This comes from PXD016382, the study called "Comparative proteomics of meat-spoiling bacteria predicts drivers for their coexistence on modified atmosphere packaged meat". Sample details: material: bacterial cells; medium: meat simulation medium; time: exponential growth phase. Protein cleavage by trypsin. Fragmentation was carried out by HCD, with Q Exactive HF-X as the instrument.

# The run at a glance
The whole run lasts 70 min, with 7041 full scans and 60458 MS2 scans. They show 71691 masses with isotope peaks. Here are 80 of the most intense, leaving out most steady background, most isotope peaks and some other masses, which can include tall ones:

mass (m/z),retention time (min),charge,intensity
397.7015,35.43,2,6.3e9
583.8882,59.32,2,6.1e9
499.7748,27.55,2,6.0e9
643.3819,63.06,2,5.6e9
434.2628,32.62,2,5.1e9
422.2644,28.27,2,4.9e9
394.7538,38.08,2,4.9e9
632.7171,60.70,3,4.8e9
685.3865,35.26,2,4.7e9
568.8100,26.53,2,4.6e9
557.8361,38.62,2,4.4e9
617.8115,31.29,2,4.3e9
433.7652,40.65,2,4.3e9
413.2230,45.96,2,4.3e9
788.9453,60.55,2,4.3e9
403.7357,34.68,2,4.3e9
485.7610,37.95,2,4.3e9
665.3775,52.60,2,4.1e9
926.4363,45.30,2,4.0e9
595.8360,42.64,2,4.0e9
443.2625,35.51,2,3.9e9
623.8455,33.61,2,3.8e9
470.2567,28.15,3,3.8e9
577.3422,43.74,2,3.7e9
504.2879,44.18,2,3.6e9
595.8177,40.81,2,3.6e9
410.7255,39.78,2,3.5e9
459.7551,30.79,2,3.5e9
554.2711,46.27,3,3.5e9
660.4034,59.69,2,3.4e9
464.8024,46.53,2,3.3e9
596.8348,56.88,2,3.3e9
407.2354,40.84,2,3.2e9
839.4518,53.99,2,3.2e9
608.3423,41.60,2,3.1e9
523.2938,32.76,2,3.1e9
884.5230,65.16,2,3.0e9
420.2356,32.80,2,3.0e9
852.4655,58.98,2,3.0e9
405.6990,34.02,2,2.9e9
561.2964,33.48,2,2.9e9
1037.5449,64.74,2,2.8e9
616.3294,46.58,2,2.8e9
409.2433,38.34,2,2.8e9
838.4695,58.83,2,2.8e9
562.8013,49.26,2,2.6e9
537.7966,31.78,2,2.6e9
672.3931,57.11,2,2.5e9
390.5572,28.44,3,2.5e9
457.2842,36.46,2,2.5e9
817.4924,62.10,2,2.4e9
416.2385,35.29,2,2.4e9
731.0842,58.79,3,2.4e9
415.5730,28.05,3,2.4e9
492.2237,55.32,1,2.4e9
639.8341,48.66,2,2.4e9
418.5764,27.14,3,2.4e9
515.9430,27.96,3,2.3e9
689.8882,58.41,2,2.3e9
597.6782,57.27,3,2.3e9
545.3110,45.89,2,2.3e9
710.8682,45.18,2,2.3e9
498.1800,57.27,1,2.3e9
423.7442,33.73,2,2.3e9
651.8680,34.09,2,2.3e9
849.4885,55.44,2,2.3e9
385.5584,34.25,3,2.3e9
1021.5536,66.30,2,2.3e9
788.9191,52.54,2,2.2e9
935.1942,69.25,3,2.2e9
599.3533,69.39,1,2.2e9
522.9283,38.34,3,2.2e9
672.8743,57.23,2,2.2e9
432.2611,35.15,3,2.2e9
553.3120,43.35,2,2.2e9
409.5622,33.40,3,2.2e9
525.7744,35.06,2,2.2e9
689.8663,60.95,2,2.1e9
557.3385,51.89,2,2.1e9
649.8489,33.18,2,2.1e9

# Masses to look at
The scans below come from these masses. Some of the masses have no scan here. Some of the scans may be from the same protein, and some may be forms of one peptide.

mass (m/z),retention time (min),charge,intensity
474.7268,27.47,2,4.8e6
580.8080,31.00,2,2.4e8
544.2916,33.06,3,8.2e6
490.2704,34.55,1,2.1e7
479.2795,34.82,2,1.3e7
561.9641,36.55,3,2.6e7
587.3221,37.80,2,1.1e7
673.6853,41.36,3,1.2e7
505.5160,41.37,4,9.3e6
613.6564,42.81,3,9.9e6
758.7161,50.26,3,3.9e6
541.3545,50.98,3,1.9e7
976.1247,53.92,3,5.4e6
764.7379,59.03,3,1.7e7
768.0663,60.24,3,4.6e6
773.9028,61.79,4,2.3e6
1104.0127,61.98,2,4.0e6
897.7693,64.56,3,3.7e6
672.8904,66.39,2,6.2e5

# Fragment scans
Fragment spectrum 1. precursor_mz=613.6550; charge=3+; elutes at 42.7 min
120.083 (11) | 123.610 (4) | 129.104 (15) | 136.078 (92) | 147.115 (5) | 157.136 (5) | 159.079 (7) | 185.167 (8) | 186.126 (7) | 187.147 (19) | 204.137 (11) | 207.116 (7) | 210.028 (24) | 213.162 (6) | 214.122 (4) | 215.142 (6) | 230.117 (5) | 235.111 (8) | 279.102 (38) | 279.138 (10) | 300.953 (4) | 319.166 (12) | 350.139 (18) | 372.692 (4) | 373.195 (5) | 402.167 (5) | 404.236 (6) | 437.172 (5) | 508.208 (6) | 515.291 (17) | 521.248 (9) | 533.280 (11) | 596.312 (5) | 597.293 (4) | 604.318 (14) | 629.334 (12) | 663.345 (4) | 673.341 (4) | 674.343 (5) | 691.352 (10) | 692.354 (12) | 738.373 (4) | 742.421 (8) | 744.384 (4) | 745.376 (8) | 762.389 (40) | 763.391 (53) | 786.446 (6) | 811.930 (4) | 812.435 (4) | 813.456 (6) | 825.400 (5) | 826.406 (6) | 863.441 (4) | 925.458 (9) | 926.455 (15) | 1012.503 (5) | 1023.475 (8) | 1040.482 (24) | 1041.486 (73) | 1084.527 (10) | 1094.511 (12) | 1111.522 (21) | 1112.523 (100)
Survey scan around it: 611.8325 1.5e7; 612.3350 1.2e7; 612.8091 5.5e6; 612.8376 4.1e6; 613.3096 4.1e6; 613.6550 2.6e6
Proposed sequence: EKTGAFTGAYAINPVN[+0.9840]GK
Assignment confidence: 90%
Peak identities: 120.083 -> imm. F | 129.104 -> y1-H2O | 136.078 -> imm. Y | 147.115 -> y1 | 186.126 -> y2-H2O | 204.137 -> y2 | 230.117 -> internal TGA | 319.166 -> y3 | 515.291 -> y5 | 629.334 -> y6 | 742.421 -> y7 | 813.456 -> y8 | 863.441 -> b9

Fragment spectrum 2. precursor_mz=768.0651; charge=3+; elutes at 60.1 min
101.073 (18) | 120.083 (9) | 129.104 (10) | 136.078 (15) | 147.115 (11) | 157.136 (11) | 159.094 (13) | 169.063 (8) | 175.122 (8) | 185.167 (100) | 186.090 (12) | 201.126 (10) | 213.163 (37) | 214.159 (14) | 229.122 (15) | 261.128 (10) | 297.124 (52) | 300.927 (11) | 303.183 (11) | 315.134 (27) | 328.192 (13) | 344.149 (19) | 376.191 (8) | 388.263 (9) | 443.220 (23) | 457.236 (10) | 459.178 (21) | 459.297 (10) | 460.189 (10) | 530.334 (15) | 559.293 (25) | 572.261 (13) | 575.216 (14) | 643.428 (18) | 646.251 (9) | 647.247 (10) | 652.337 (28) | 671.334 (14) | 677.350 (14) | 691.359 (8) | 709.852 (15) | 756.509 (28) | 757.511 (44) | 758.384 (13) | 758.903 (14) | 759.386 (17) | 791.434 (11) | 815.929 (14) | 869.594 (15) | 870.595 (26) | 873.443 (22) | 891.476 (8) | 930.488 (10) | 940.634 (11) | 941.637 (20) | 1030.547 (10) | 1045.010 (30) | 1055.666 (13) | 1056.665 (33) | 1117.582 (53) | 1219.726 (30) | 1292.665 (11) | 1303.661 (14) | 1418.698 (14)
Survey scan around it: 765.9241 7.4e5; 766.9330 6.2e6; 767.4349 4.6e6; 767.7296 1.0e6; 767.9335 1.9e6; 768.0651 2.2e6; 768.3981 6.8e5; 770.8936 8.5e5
Proposed sequence: LVDDLDLVDWPESIKEMQR with an M+1 precursor
Assignment confidence: 99%
Peak identities: 101.073 -> imm. Q | 159.094 -> imm. W | 175.122 -> y1 | 185.167 -> a2 | 201.126 -> internal SI | 213.163 -> b2 | 229.122 -> internal DL | 303.183 -> y2 | 328.192 -> b3 | 344.149 -> internal DDL | 443.220 -> b4 | 457.236 -> internal DLDL | 459.178 -> internal DDLD | 559.293 -> y9 2+ | 652.337 -> y10 2+ | 671.334 -> b6 | 691.359 -> y5 | 709.852 -> y11 2+ | 759.386 -> y12 2+ | 815.929 -> y13 2+ | 873.443 -> y14 2+ | 891.476 -> y7 | 1045.010 -> y17 2+ | 1117.582 -> y9 | 1303.661 -> y10 | 1418.698 -> y11

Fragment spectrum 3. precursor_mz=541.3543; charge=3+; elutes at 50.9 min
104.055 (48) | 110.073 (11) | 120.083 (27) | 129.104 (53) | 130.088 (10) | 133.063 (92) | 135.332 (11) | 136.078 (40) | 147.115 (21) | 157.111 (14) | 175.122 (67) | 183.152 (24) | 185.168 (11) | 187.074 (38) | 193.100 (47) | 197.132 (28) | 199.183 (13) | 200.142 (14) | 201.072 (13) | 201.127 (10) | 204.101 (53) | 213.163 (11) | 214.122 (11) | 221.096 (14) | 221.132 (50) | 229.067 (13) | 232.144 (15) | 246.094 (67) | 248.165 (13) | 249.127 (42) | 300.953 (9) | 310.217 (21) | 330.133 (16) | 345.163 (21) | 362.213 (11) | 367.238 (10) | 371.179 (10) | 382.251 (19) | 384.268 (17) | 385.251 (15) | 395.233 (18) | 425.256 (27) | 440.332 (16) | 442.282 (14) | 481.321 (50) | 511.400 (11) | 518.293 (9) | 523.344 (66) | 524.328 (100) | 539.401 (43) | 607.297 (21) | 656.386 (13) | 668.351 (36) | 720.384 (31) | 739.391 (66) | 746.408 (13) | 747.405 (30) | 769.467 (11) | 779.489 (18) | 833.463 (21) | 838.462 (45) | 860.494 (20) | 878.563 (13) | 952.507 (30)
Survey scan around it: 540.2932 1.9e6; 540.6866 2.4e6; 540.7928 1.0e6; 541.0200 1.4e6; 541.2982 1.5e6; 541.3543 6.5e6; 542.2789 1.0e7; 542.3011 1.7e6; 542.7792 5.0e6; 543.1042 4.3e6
Proposed sequence: KVIVVPNKLVNIVAN with an M+2 precursor
Assignment confidence: 55%
Peak identities: 133.063 -> y1 | 187.074 -> y2-NH3 | 204.101 -> y2 | 310.217 -> b6-NH3 2+ | 367.238 -> b7-NH3 2+ | 440.332 -> b4 | 511.400 -> a5 | 539.401 -> b5

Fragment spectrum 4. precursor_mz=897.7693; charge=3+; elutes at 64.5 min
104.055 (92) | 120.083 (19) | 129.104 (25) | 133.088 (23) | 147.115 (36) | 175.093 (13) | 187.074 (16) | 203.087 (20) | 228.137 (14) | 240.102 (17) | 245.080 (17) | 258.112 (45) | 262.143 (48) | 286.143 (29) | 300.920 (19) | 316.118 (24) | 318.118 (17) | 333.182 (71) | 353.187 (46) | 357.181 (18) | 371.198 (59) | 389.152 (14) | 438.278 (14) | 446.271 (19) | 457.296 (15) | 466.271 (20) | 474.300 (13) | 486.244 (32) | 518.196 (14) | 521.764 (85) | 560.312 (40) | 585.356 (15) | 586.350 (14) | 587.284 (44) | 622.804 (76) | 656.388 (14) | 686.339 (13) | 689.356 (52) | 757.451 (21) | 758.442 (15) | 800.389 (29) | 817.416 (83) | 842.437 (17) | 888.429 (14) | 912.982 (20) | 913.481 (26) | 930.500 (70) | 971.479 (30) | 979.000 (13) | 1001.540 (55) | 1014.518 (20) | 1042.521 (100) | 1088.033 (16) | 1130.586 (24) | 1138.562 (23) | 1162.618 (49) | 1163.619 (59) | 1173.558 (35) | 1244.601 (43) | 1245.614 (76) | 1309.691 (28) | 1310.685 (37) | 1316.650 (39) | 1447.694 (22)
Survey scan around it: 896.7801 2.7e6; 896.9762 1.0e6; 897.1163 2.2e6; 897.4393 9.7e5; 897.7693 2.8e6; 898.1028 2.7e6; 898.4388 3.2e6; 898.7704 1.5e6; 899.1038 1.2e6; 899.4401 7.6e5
Proposed sequence: N[+0.9840]GLAKDELEAMAMADEAIQENIADK
Assignment confidence: 95%
Peak identities: 104.055 -> imm. M | 129.104 -> y1-H2O | 147.115 -> y1 | 175.093 -> internal AM-CO | 187.074 -> internal AD | 203.087 -> internal AM | 228.137 -> internal NI | 240.102 -> internal QE-H2O | 245.080 -> internal DE | 258.112 -> internal QE | 262.143 -> y2 | 286.143 -> b3 | 316.118 -> internal ADE | 318.118 -> internal MAD | 333.182 -> y3 | 353.187 -> internal IQE-H2O | 357.181 -> b4 | 371.198 -> internal IQE | 389.152 -> internal AMAD | 446.271 -> y4 | 486.244 -> b9 2+ | 521.764 -> b10 2+ | 560.312 -> y5 | 587.284 -> b11 2+ | 622.804 -> b12 2+ | 689.356 -> y6 | 800.389 -> y7-NH3 | 817.416 -> y7 | 842.437 -> b8 | 913.481 -> y8-NH3 | 930.500 -> y8 | 971.479 -> b9 | 1001.540 -> y9 | 1014.518 -> a10 | 1042.521 -> b10 | 1130.586 -> y10 | 1173.558 -> b11 | 1244.601 -> b12 | 1245.614 -> y11 | 1316.650 -> y12 | 1447.694 -> y13

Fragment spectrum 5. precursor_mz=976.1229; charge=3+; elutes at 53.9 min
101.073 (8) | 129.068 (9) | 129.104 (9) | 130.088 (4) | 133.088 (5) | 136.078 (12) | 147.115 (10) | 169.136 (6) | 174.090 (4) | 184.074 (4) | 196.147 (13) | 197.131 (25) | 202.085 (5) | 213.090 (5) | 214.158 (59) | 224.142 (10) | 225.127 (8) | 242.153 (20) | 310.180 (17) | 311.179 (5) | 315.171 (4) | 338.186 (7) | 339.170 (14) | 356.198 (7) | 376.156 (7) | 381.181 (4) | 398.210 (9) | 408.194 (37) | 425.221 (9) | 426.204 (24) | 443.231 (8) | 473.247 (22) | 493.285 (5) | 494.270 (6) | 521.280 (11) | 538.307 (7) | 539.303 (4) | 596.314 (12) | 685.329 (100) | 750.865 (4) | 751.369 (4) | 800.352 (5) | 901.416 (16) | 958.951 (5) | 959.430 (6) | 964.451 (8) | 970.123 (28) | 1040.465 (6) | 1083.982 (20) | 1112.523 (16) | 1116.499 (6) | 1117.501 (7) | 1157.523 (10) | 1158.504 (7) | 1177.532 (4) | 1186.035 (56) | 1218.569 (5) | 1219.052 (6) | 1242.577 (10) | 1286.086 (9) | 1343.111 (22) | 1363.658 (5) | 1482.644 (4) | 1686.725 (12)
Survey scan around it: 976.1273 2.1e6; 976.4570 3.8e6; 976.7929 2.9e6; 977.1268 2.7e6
Proposed sequence: QINSLGFSYDWDREVNTTDPDYYK
Assignment confidence: 99%
Peak identities: 101.073 -> a1 | 129.104 -> y1-H2O | 130.088 -> y1-NH3 | 136.078 -> imm. Y | 147.115 -> y1 | 174.090 -> internal NS-CO | 184.074 -> internal NS-H2O | 202.085 -> internal NS | 213.090 -> internal DP | 214.158 -> a2 | 224.142 -> b2-H2O | 225.127 -> b2-NH3 | 242.153 -> b2 | 310.180 -> y2 | 315.171 -> internal INS | 338.186 -> b3-H2O | 339.170 -> b3-NH3 | 356.198 -> b3 | 376.156 -> internal PDY | 425.221 -> b4-H2O | 426.204 -> b4-NH3 | 443.231 -> b4 | 473.247 -> y3 | 538.307 -> b5-H2O | 596.314 -> b6-NH3 | 685.329 -> y5 | 750.865 -> y12 2+ | 751.369 -> y12 2+ M+1 | 800.352 -> y6 | 901.416 -> y14 2+ | 970.123 -> precursor-H2O 3+ | 1040.465 -> y16 2+ | 1083.982 -> y17 2+ | 1112.523 -> b19-H2O 2+ | 1116.499 -> y9 | 1117.501 -> y9 M+1 | 1157.523 -> y18 2+ | 1186.035 -> y19 2+ | 1218.569 -> b21-H2O 2+ | 1219.052 -> b21-NH3 2+ | 1242.577 -> y20 2+ | 1286.086 -> y21 2+ | 1343.111 -> y22 2+

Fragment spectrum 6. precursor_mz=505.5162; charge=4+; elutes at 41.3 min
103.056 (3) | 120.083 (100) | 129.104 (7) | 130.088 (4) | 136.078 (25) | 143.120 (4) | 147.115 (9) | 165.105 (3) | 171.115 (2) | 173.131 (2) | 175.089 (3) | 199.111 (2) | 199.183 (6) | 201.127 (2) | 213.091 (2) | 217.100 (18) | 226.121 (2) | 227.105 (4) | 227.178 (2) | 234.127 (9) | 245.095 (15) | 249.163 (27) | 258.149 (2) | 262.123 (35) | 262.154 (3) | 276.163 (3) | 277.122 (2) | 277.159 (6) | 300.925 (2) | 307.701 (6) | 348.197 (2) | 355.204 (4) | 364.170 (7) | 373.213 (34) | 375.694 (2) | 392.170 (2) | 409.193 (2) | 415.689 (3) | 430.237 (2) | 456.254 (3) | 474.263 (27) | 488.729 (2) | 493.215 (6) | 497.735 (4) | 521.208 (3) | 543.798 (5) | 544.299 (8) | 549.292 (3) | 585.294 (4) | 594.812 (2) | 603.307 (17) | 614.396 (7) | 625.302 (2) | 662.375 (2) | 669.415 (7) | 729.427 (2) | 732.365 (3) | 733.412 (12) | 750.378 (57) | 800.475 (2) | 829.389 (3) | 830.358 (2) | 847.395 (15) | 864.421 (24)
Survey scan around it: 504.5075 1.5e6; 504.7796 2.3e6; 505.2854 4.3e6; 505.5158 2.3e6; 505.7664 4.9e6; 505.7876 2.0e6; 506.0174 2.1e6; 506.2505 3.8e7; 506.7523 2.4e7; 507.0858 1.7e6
Proposed sequence: YIDPDNKEMLADPEKLK
Assignment confidence: 90%
Peak identities: 129.104 -> y1-H2O | 130.088 -> y1-NH3 | 136.078 -> imm. Y | 147.115 -> y1 | 249.163 -> a2 | 277.159 -> b2 | 307.701 -> y5 2+ | 614.396 -> y5 | 729.427 -> y6 | 829.389 -> b7-NH3
Probably co-isolated: FNFETPEK, 2+, precursor 506.25. Ions: 262.123 -> b2 | 373.213 -> y3 | 409.193 -> b3 | 474.263 -> y4 | 603.307 -> y5 | 750.378 -> y6 | 864.421 -> y7

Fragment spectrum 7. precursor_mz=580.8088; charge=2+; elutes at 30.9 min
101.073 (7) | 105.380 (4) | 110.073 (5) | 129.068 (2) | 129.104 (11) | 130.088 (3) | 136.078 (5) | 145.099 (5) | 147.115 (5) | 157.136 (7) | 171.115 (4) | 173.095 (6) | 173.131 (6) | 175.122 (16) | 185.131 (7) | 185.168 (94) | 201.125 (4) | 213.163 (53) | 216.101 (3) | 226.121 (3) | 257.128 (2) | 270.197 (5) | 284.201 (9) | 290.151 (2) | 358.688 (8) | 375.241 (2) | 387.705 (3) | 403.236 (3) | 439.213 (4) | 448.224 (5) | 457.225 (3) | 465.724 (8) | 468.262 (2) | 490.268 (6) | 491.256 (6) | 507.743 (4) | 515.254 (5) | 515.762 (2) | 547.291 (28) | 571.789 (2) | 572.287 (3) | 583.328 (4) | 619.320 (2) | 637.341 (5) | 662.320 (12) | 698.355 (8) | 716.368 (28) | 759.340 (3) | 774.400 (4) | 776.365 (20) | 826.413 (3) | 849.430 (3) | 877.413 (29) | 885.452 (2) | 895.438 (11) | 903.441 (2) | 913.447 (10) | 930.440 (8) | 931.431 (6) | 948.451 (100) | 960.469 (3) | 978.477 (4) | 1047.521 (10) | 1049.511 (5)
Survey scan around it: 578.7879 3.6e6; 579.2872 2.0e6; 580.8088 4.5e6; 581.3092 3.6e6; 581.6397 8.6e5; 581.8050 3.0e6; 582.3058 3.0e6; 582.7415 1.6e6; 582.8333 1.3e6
Proposed sequence: IVATNDGSLDR
Assignment confidence: 99%
Peak identities: 145.099 -> internal AT-CO | 171.115 -> internal VA | 173.095 -> internal AT | 173.131 -> internal SL-CO | 175.122 -> y1 | 185.168 -> a2 | 201.125 -> internal SL | 213.163 -> b2 | 216.101 -> internal TN | 284.201 -> b3 | 290.151 -> y2 | 403.236 -> y3 | 439.213 -> y8 2+ | 465.724 -> y9-H2O 2+ | 490.268 -> y4 | 515.254 -> y10-H2O 2+ | 547.291 -> y5 | 662.320 -> y6 | 759.340 -> y7-NH3 | 776.365 -> y7 | 877.413 -> y8 | 930.440 -> y9-H2O | 931.431 -> y9-NH3 | 948.451 -> y9 | 1047.521 -> y10

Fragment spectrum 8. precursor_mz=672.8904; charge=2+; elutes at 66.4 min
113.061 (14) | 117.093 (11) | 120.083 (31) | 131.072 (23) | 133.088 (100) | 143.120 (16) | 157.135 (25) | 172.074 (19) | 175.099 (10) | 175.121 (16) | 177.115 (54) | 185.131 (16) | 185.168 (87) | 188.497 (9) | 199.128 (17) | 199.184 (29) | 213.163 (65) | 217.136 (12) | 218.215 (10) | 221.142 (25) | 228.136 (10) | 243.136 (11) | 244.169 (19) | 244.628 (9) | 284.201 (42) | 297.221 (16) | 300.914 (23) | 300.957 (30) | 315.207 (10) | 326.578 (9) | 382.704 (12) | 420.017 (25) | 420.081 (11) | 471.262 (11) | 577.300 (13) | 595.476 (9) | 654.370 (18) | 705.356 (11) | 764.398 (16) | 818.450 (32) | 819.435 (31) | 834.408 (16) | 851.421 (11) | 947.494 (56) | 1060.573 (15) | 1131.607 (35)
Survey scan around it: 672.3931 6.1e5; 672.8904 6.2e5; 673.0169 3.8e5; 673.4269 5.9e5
Proposed sequence: unassigned

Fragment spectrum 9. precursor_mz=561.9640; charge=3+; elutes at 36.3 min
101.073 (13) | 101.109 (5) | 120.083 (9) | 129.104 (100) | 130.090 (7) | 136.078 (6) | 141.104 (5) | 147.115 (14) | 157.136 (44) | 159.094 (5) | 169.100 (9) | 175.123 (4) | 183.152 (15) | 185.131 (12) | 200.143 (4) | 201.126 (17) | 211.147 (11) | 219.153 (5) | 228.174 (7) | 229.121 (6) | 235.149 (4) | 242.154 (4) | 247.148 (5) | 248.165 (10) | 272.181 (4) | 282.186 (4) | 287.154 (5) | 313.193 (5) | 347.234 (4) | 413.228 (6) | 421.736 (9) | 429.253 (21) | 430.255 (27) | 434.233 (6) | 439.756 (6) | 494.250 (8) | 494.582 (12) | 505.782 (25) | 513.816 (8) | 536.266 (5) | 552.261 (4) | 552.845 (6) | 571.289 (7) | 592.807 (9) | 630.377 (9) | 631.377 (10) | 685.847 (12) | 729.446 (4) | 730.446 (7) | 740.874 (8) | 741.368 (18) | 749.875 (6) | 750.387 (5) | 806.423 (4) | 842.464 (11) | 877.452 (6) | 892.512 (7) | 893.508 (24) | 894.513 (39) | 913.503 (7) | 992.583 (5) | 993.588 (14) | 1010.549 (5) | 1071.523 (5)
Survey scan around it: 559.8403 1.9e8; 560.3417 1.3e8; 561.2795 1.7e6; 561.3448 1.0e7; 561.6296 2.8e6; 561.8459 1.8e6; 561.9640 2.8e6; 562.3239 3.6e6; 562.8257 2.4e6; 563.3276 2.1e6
Proposed sequence: AIQWLEENKHGETK with an M+1 precursor
Assignment confidence: 99%
Peak identities: 101.073 -> imm. Q | 101.109 -> imm. K | 129.104 -> y1-H2O | 130.090 -> y1-NH3 | 147.115 -> y1 | 157.136 -> a2 | 159.094 -> imm. W | 185.131 -> b2 | 248.165 -> y2 | 313.193 -> b3 | 434.233 -> y4 | 536.266 -> y9 2+ | 571.289 -> y5 | 592.807 -> y10 2+ | 685.847 -> y11 2+ | 740.874 -> y12-H2O 2+ | 741.368 -> y12-NH3 2+ | 749.875 -> y12 2+ | 806.423 -> y13 2+ | 1071.523 -> y9

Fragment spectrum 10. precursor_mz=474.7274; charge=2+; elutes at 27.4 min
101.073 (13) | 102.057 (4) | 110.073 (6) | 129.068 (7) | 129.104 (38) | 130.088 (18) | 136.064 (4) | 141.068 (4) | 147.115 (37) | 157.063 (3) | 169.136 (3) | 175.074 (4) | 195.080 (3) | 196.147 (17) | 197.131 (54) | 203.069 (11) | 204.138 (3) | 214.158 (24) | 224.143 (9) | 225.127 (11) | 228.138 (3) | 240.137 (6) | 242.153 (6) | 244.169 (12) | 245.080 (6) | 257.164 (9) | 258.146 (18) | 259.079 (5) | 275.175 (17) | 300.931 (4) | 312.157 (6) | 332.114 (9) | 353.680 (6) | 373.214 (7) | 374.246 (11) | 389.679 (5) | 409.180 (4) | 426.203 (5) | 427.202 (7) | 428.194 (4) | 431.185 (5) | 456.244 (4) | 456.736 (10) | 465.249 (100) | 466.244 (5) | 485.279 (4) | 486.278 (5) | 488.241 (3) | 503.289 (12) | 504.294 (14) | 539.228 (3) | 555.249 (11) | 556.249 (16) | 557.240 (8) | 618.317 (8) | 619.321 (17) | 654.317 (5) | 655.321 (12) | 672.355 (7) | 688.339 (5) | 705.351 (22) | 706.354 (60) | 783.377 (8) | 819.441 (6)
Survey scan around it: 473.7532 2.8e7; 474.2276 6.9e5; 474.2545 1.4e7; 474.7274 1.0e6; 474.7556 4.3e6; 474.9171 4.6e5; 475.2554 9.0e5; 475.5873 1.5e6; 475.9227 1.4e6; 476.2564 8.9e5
Proposed sequence: EM[+15.9949]LADPEK
Assignment confidence: 90%
Peak identities: 130.088 -> y1-NH3 | 147.115 -> y1 | 258.146 -> y2-H2O | 259.079 -> b2-H2O | 373.214 -> y3 | 488.241 -> y4 | 655.321 -> y6-NH3 | 672.355 -> y6

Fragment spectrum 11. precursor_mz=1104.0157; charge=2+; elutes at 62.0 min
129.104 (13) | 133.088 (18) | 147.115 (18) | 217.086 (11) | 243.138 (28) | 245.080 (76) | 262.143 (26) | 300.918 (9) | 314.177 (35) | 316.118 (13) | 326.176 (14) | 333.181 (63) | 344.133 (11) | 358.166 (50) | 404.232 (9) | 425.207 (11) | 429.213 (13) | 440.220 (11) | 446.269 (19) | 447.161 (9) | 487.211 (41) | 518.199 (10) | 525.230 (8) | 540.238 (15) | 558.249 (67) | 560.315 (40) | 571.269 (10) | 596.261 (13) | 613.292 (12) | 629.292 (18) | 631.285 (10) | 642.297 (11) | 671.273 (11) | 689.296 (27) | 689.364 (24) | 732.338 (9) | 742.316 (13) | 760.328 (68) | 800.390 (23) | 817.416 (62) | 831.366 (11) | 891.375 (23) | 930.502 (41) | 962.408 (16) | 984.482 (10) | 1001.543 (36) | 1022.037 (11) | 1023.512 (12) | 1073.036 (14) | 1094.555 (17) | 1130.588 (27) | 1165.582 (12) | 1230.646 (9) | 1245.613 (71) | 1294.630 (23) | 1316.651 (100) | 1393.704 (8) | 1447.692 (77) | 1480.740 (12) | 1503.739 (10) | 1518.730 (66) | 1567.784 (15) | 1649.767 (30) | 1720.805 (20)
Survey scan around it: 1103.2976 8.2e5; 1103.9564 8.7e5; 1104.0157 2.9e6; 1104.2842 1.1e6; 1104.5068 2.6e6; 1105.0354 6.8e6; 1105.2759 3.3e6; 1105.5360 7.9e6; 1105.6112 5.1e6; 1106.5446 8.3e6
Compared with scan 4, this peptide measures about 484.27 Da lighter. Shared peaks include scan 4's y5, y7, y8, y9, y10, y11, y12 and y13. Moved by the same mass: that scan's b8 to 358.166 (b3 here), b9 to 487.211 (b4 here), b10 to 558.249 (b5 here), b11 to 689.296 (b6 here), b12 to 760.328 (b7 here).
Proposed sequence: DELEAMAMADEAIQENIADK
Assignment confidence: 99%
Peak identities: 129.104 -> y1-H2O | 147.115 -> y1 | 217.086 -> a2 | 243.138 -> internal EL | 245.080 -> b2 | 262.143 -> y2 | 314.177 -> internal LEA | 316.118 -> internal ADE | 333.181 -> y3 | 358.166 -> b3 | 446.269 -> y4 | 447.161 -> internal MADE | 487.211 -> b4 | 540.238 -> b5-H2O | 558.249 -> b5 | 560.315 -> y5 | 671.273 -> b6-H2O | 689.296 -> b6 | 732.338 -> a7 | 742.316 -> b7-H2O | 760.328 -> b7 | 800.390 -> y7-NH3 | 817.416 -> y7 | 891.375 -> b8 | 930.502 -> y8 | 962.408 -> b9 | 1001.543 -> y9 | 1130.588 -> y10 | 1245.613 -> y11 | 1316.651 -> y12 | 1447.692 -> y13 | 1518.730 -> y14 | 1649.767 -> y15 | 1720.805 -> y16

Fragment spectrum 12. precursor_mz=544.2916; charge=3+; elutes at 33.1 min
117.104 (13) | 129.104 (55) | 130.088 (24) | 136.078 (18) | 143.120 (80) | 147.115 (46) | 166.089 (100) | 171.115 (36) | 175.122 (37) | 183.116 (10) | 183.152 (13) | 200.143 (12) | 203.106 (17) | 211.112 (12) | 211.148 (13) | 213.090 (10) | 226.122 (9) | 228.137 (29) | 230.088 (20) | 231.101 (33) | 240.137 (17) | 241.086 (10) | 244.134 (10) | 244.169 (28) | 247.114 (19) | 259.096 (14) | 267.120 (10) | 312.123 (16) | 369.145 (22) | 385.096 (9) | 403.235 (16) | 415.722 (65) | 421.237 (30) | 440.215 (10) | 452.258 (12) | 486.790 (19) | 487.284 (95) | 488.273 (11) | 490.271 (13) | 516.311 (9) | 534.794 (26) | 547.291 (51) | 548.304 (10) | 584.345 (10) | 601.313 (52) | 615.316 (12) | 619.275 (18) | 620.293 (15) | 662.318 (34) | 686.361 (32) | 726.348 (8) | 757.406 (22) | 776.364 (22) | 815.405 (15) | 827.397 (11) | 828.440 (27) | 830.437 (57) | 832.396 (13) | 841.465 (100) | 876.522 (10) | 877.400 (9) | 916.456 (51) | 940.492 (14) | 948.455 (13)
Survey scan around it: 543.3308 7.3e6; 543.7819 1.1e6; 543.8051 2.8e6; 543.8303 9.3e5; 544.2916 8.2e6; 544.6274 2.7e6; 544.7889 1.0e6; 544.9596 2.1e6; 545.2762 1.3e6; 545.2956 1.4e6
Relative to scan 7, this peptide measures about 470.25 Da heavier. Shared peaks include scan 7's y1, y3, y4, y5, y6, y7, y8 and y9.
Proposed sequence: VQDKIVATNDGSLDR
Assignment confidence: 99%
Peak identities: 175.122 -> y1 | 200.143 -> a2 | 211.112 -> b2-NH3 | 228.137 -> b2 | 403.235 -> y3 | 490.271 -> y4 | 547.291 -> y5 | 584.345 -> b5 | 662.318 -> y6 | 757.406 -> y14-H2O 2+ | 776.364 -> y7 | 877.400 -> y8 | 948.455 -> y9
Probably co-isolated: AVTEAYYAAK, 2+, precursor 543.78. Ions: 147.115 -> y1 | 171.115 -> b2 | 452.258 -> y4 | 686.361 -> y6 | 815.405 -> y7 | 916.456 -> y8

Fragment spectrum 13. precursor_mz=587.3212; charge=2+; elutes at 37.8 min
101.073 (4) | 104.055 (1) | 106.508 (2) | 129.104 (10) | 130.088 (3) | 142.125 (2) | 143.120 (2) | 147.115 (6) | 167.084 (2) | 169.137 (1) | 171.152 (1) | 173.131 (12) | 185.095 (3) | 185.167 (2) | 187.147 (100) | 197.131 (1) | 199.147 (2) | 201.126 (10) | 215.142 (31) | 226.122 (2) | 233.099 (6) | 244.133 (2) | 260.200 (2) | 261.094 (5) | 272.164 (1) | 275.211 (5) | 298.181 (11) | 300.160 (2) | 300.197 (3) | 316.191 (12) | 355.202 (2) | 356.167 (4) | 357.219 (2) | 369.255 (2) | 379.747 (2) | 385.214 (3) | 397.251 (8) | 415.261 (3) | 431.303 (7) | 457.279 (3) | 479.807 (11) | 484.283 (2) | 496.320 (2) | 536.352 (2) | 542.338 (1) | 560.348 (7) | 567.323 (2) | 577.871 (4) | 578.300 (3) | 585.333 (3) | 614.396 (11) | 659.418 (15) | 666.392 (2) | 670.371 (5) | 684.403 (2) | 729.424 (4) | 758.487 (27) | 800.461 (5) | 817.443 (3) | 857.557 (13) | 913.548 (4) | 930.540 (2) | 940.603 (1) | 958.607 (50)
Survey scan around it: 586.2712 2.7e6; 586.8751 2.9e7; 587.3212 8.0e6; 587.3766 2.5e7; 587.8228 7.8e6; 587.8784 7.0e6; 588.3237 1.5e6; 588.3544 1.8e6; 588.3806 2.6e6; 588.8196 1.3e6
Against scan 6, the neutral mass is about 845.41 Da lighter. Shared peaks include scan 6's y1, y5 and y6.
Proposed sequence: EMLADPEKLK
Assignment confidence: 90%
Peak identities: 104.055 -> imm. M | 129.104 -> y1-H2O | 130.088 -> y1-NH3 | 147.115 -> y1 | 233.099 -> a2 | 260.200 -> y2 | 261.094 -> b2 | 356.167 -> b3-H2O | 457.279 -> y8 2+ | 614.396 -> y5 | 729.424 -> y6 | 800.461 -> y7 | 913.548 -> y8
Probably co-isolated: TITVVVEGVKK, 2+, precursor 586.87. Ions: 215.142 -> b2 | 275.211 -> y2 | 316.191 -> b3 | 415.261 -> b4 | 431.303 -> y4 | 560.348 -> y5 | 659.418 -> y6 | 758.487 -> y7 | 857.557 -> y8 | 958.607 -> y9

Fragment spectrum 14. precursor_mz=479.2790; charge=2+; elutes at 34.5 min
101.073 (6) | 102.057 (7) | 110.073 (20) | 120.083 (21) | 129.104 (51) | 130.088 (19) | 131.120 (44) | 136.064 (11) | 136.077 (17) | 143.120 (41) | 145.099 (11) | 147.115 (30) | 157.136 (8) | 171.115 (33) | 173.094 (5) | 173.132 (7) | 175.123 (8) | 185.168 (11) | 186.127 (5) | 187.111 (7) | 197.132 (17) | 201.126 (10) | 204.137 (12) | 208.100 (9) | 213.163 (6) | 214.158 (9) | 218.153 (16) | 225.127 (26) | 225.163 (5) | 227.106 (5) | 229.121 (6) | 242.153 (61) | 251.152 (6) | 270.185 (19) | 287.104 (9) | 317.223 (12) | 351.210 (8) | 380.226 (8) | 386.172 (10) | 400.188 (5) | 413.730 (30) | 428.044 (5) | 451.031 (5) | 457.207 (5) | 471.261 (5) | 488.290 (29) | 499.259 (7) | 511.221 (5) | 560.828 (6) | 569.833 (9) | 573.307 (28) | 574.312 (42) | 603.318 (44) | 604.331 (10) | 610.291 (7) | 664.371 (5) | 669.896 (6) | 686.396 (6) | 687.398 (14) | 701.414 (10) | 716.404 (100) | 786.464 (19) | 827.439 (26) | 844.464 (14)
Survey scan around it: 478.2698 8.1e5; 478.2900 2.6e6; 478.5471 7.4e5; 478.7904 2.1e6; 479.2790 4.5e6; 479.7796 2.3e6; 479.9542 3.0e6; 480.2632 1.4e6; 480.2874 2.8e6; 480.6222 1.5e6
Proposed sequence: none found

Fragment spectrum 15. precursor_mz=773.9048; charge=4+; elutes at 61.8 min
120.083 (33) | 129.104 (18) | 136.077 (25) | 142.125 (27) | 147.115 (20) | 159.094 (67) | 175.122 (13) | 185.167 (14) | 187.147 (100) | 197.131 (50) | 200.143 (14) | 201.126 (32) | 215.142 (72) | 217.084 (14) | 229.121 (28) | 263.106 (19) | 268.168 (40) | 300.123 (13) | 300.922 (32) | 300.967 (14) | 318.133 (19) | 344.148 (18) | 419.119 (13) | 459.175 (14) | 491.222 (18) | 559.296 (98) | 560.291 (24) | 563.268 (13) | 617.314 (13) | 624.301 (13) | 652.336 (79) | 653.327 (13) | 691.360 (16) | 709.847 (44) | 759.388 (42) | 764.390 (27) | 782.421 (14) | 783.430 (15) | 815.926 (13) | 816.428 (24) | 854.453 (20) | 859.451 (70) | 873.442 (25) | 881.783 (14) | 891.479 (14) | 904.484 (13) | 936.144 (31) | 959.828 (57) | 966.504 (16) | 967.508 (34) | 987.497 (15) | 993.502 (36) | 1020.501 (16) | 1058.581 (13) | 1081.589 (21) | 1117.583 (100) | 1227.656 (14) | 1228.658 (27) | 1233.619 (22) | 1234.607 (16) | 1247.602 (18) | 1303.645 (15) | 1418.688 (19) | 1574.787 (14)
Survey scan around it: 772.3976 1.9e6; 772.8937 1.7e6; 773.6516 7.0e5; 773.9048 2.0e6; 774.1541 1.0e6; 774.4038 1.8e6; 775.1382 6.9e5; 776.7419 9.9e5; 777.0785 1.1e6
Proposed sequence: ITAYADRLVDDLDLVDWPESIKEMQR with an M+1 precursor
Assignment confidence: 99%
Peak identities: 136.077 -> imm. Y | 159.094 -> imm. W | 175.122 -> y1 | 187.147 -> a2 | 197.131 -> b2-H2O | 201.126 -> internal SI | 215.142 -> b2 | 217.084 -> internal ES | 229.121 -> internal DL | 268.168 -> b3-H2O | 344.148 -> internal DDL | 459.175 -> internal DDLD | 559.296 -> y9 2+ | 563.268 -> y4 | 617.314 -> b11 2+ | 652.336 -> y10 2+ | 691.360 -> y5 | 709.847 -> y11 2+ | 759.388 -> y12 2+ | 815.926 -> y13 2+ | 816.428 -> y13 2+ M+1 | 873.442 -> y14 2+ | 881.783 -> y22 3+ | 891.479 -> y7 | 904.484 -> b8 | 936.144 -> y23 3+ | 959.828 -> y24 3+ | 987.497 -> y16 2+ | 993.502 -> y25 3+ | 1117.583 -> y9 | 1233.619 -> b11 | 1303.645 -> y10 | 1418.688 -> y11

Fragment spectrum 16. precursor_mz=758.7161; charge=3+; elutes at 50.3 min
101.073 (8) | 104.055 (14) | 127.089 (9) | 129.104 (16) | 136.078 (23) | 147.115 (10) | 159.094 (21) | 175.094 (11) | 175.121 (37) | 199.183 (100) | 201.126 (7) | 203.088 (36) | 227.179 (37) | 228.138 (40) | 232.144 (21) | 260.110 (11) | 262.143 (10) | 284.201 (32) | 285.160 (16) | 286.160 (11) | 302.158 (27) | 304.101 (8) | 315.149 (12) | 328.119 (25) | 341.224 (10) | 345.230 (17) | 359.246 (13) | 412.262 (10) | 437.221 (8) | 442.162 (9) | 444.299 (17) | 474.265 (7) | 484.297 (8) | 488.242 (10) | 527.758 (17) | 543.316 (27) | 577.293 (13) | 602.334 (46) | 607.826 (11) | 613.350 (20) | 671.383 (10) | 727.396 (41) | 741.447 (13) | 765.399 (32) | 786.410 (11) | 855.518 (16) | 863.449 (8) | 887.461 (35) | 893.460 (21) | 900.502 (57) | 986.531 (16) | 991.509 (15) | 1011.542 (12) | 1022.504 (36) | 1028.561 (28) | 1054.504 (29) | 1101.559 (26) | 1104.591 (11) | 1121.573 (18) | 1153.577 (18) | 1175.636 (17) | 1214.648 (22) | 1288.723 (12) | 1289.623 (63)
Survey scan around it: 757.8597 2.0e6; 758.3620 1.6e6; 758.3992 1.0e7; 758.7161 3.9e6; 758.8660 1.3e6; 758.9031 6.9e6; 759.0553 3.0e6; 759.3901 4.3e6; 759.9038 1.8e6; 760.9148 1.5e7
Proposed sequence: SRGNVVNPDDVVEQYGADALR
Assignment confidence: 90%
Peak identities: 101.073 -> imm. Q | 136.078 -> imm. Y | 175.121 -> y1 | 328.119 -> internal PDD | 359.246 -> y3 | 442.162 -> internal NPDD | 527.758 -> b10 2+ | 577.293 -> b11 2+ | 602.334 -> y6 | 613.350 -> b6 | 727.396 -> b7 | 765.399 -> y7 | 893.460 -> y8 | 1022.504 -> y9 | 1054.504 -> b10 | 1121.573 -> y10 | 1153.577 -> b11
Probably co-isolated: IIGMDVTDQPALDK, 2+, precursor 758.39. Ions: 147.115 -> y1 | 227.179 -> b2 | 262.143 -> y2 | 284.201 -> b3 | 671.383 -> y6 | 786.410 -> y7 | 887.461 -> y8 | 986.531 -> y9 | 1101.559 -> y10 | 1289.623 -> y12

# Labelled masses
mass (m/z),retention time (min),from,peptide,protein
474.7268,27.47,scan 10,EM[+15.9949]LADPEK,leuS
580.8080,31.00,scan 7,IVATNDGSLDR,leuS
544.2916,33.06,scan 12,VQDKIVATNDGSLDR,leuS
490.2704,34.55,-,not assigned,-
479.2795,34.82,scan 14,not assigned,-
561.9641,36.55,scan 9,AIQWLEENKHGETK with an M+1 precursor,leuS
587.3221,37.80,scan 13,EMLADPEKLK,leuS
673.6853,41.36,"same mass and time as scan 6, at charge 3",YIDPDNKEMLADPEKLK,leuS
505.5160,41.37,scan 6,YIDPDNKEMLADPEKLK,leuS
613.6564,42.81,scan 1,EKTGAFTGAYAINPVN[+0.9840]GK,leuS
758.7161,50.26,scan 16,SRGNVVNPDDVVEQYGADALR,leuS
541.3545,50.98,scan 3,KVIVVPNKLVNIVAN with an M+2 precursor (uncertain),"leuS, if the peptide is right"
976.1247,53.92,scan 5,QINSLGFSYDWDREVNTTDPDYYK,leuS
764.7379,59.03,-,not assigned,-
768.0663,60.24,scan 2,LVDDLDLVDWPESIKEMQR with an M+1 precursor,leuS
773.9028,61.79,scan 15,ITAYADRLVDDLDLVDWPESIKEMQR with an M+1 precursor,leuS
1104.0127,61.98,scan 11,DELEAMAMADEAIQENIADK,leuS
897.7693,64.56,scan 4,N[+0.9840]GLAKDELEAMAMADEAIQENIADK,leuS
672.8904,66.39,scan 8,not assigned,-

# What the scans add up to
- Scans 1, 2, 4, 5, 6, 7, 9, 10, 11, 12, 13, 15 and 16: 13 peptides of Leucine--tRNA ligase (leuS, A0A1D2L472). These scans cover residues 110-133, 194-219, 299-316, 394-407, 503-519, 580-600, 642-656 and 763-787 of its 805 residues. Scan 3 may belong here too.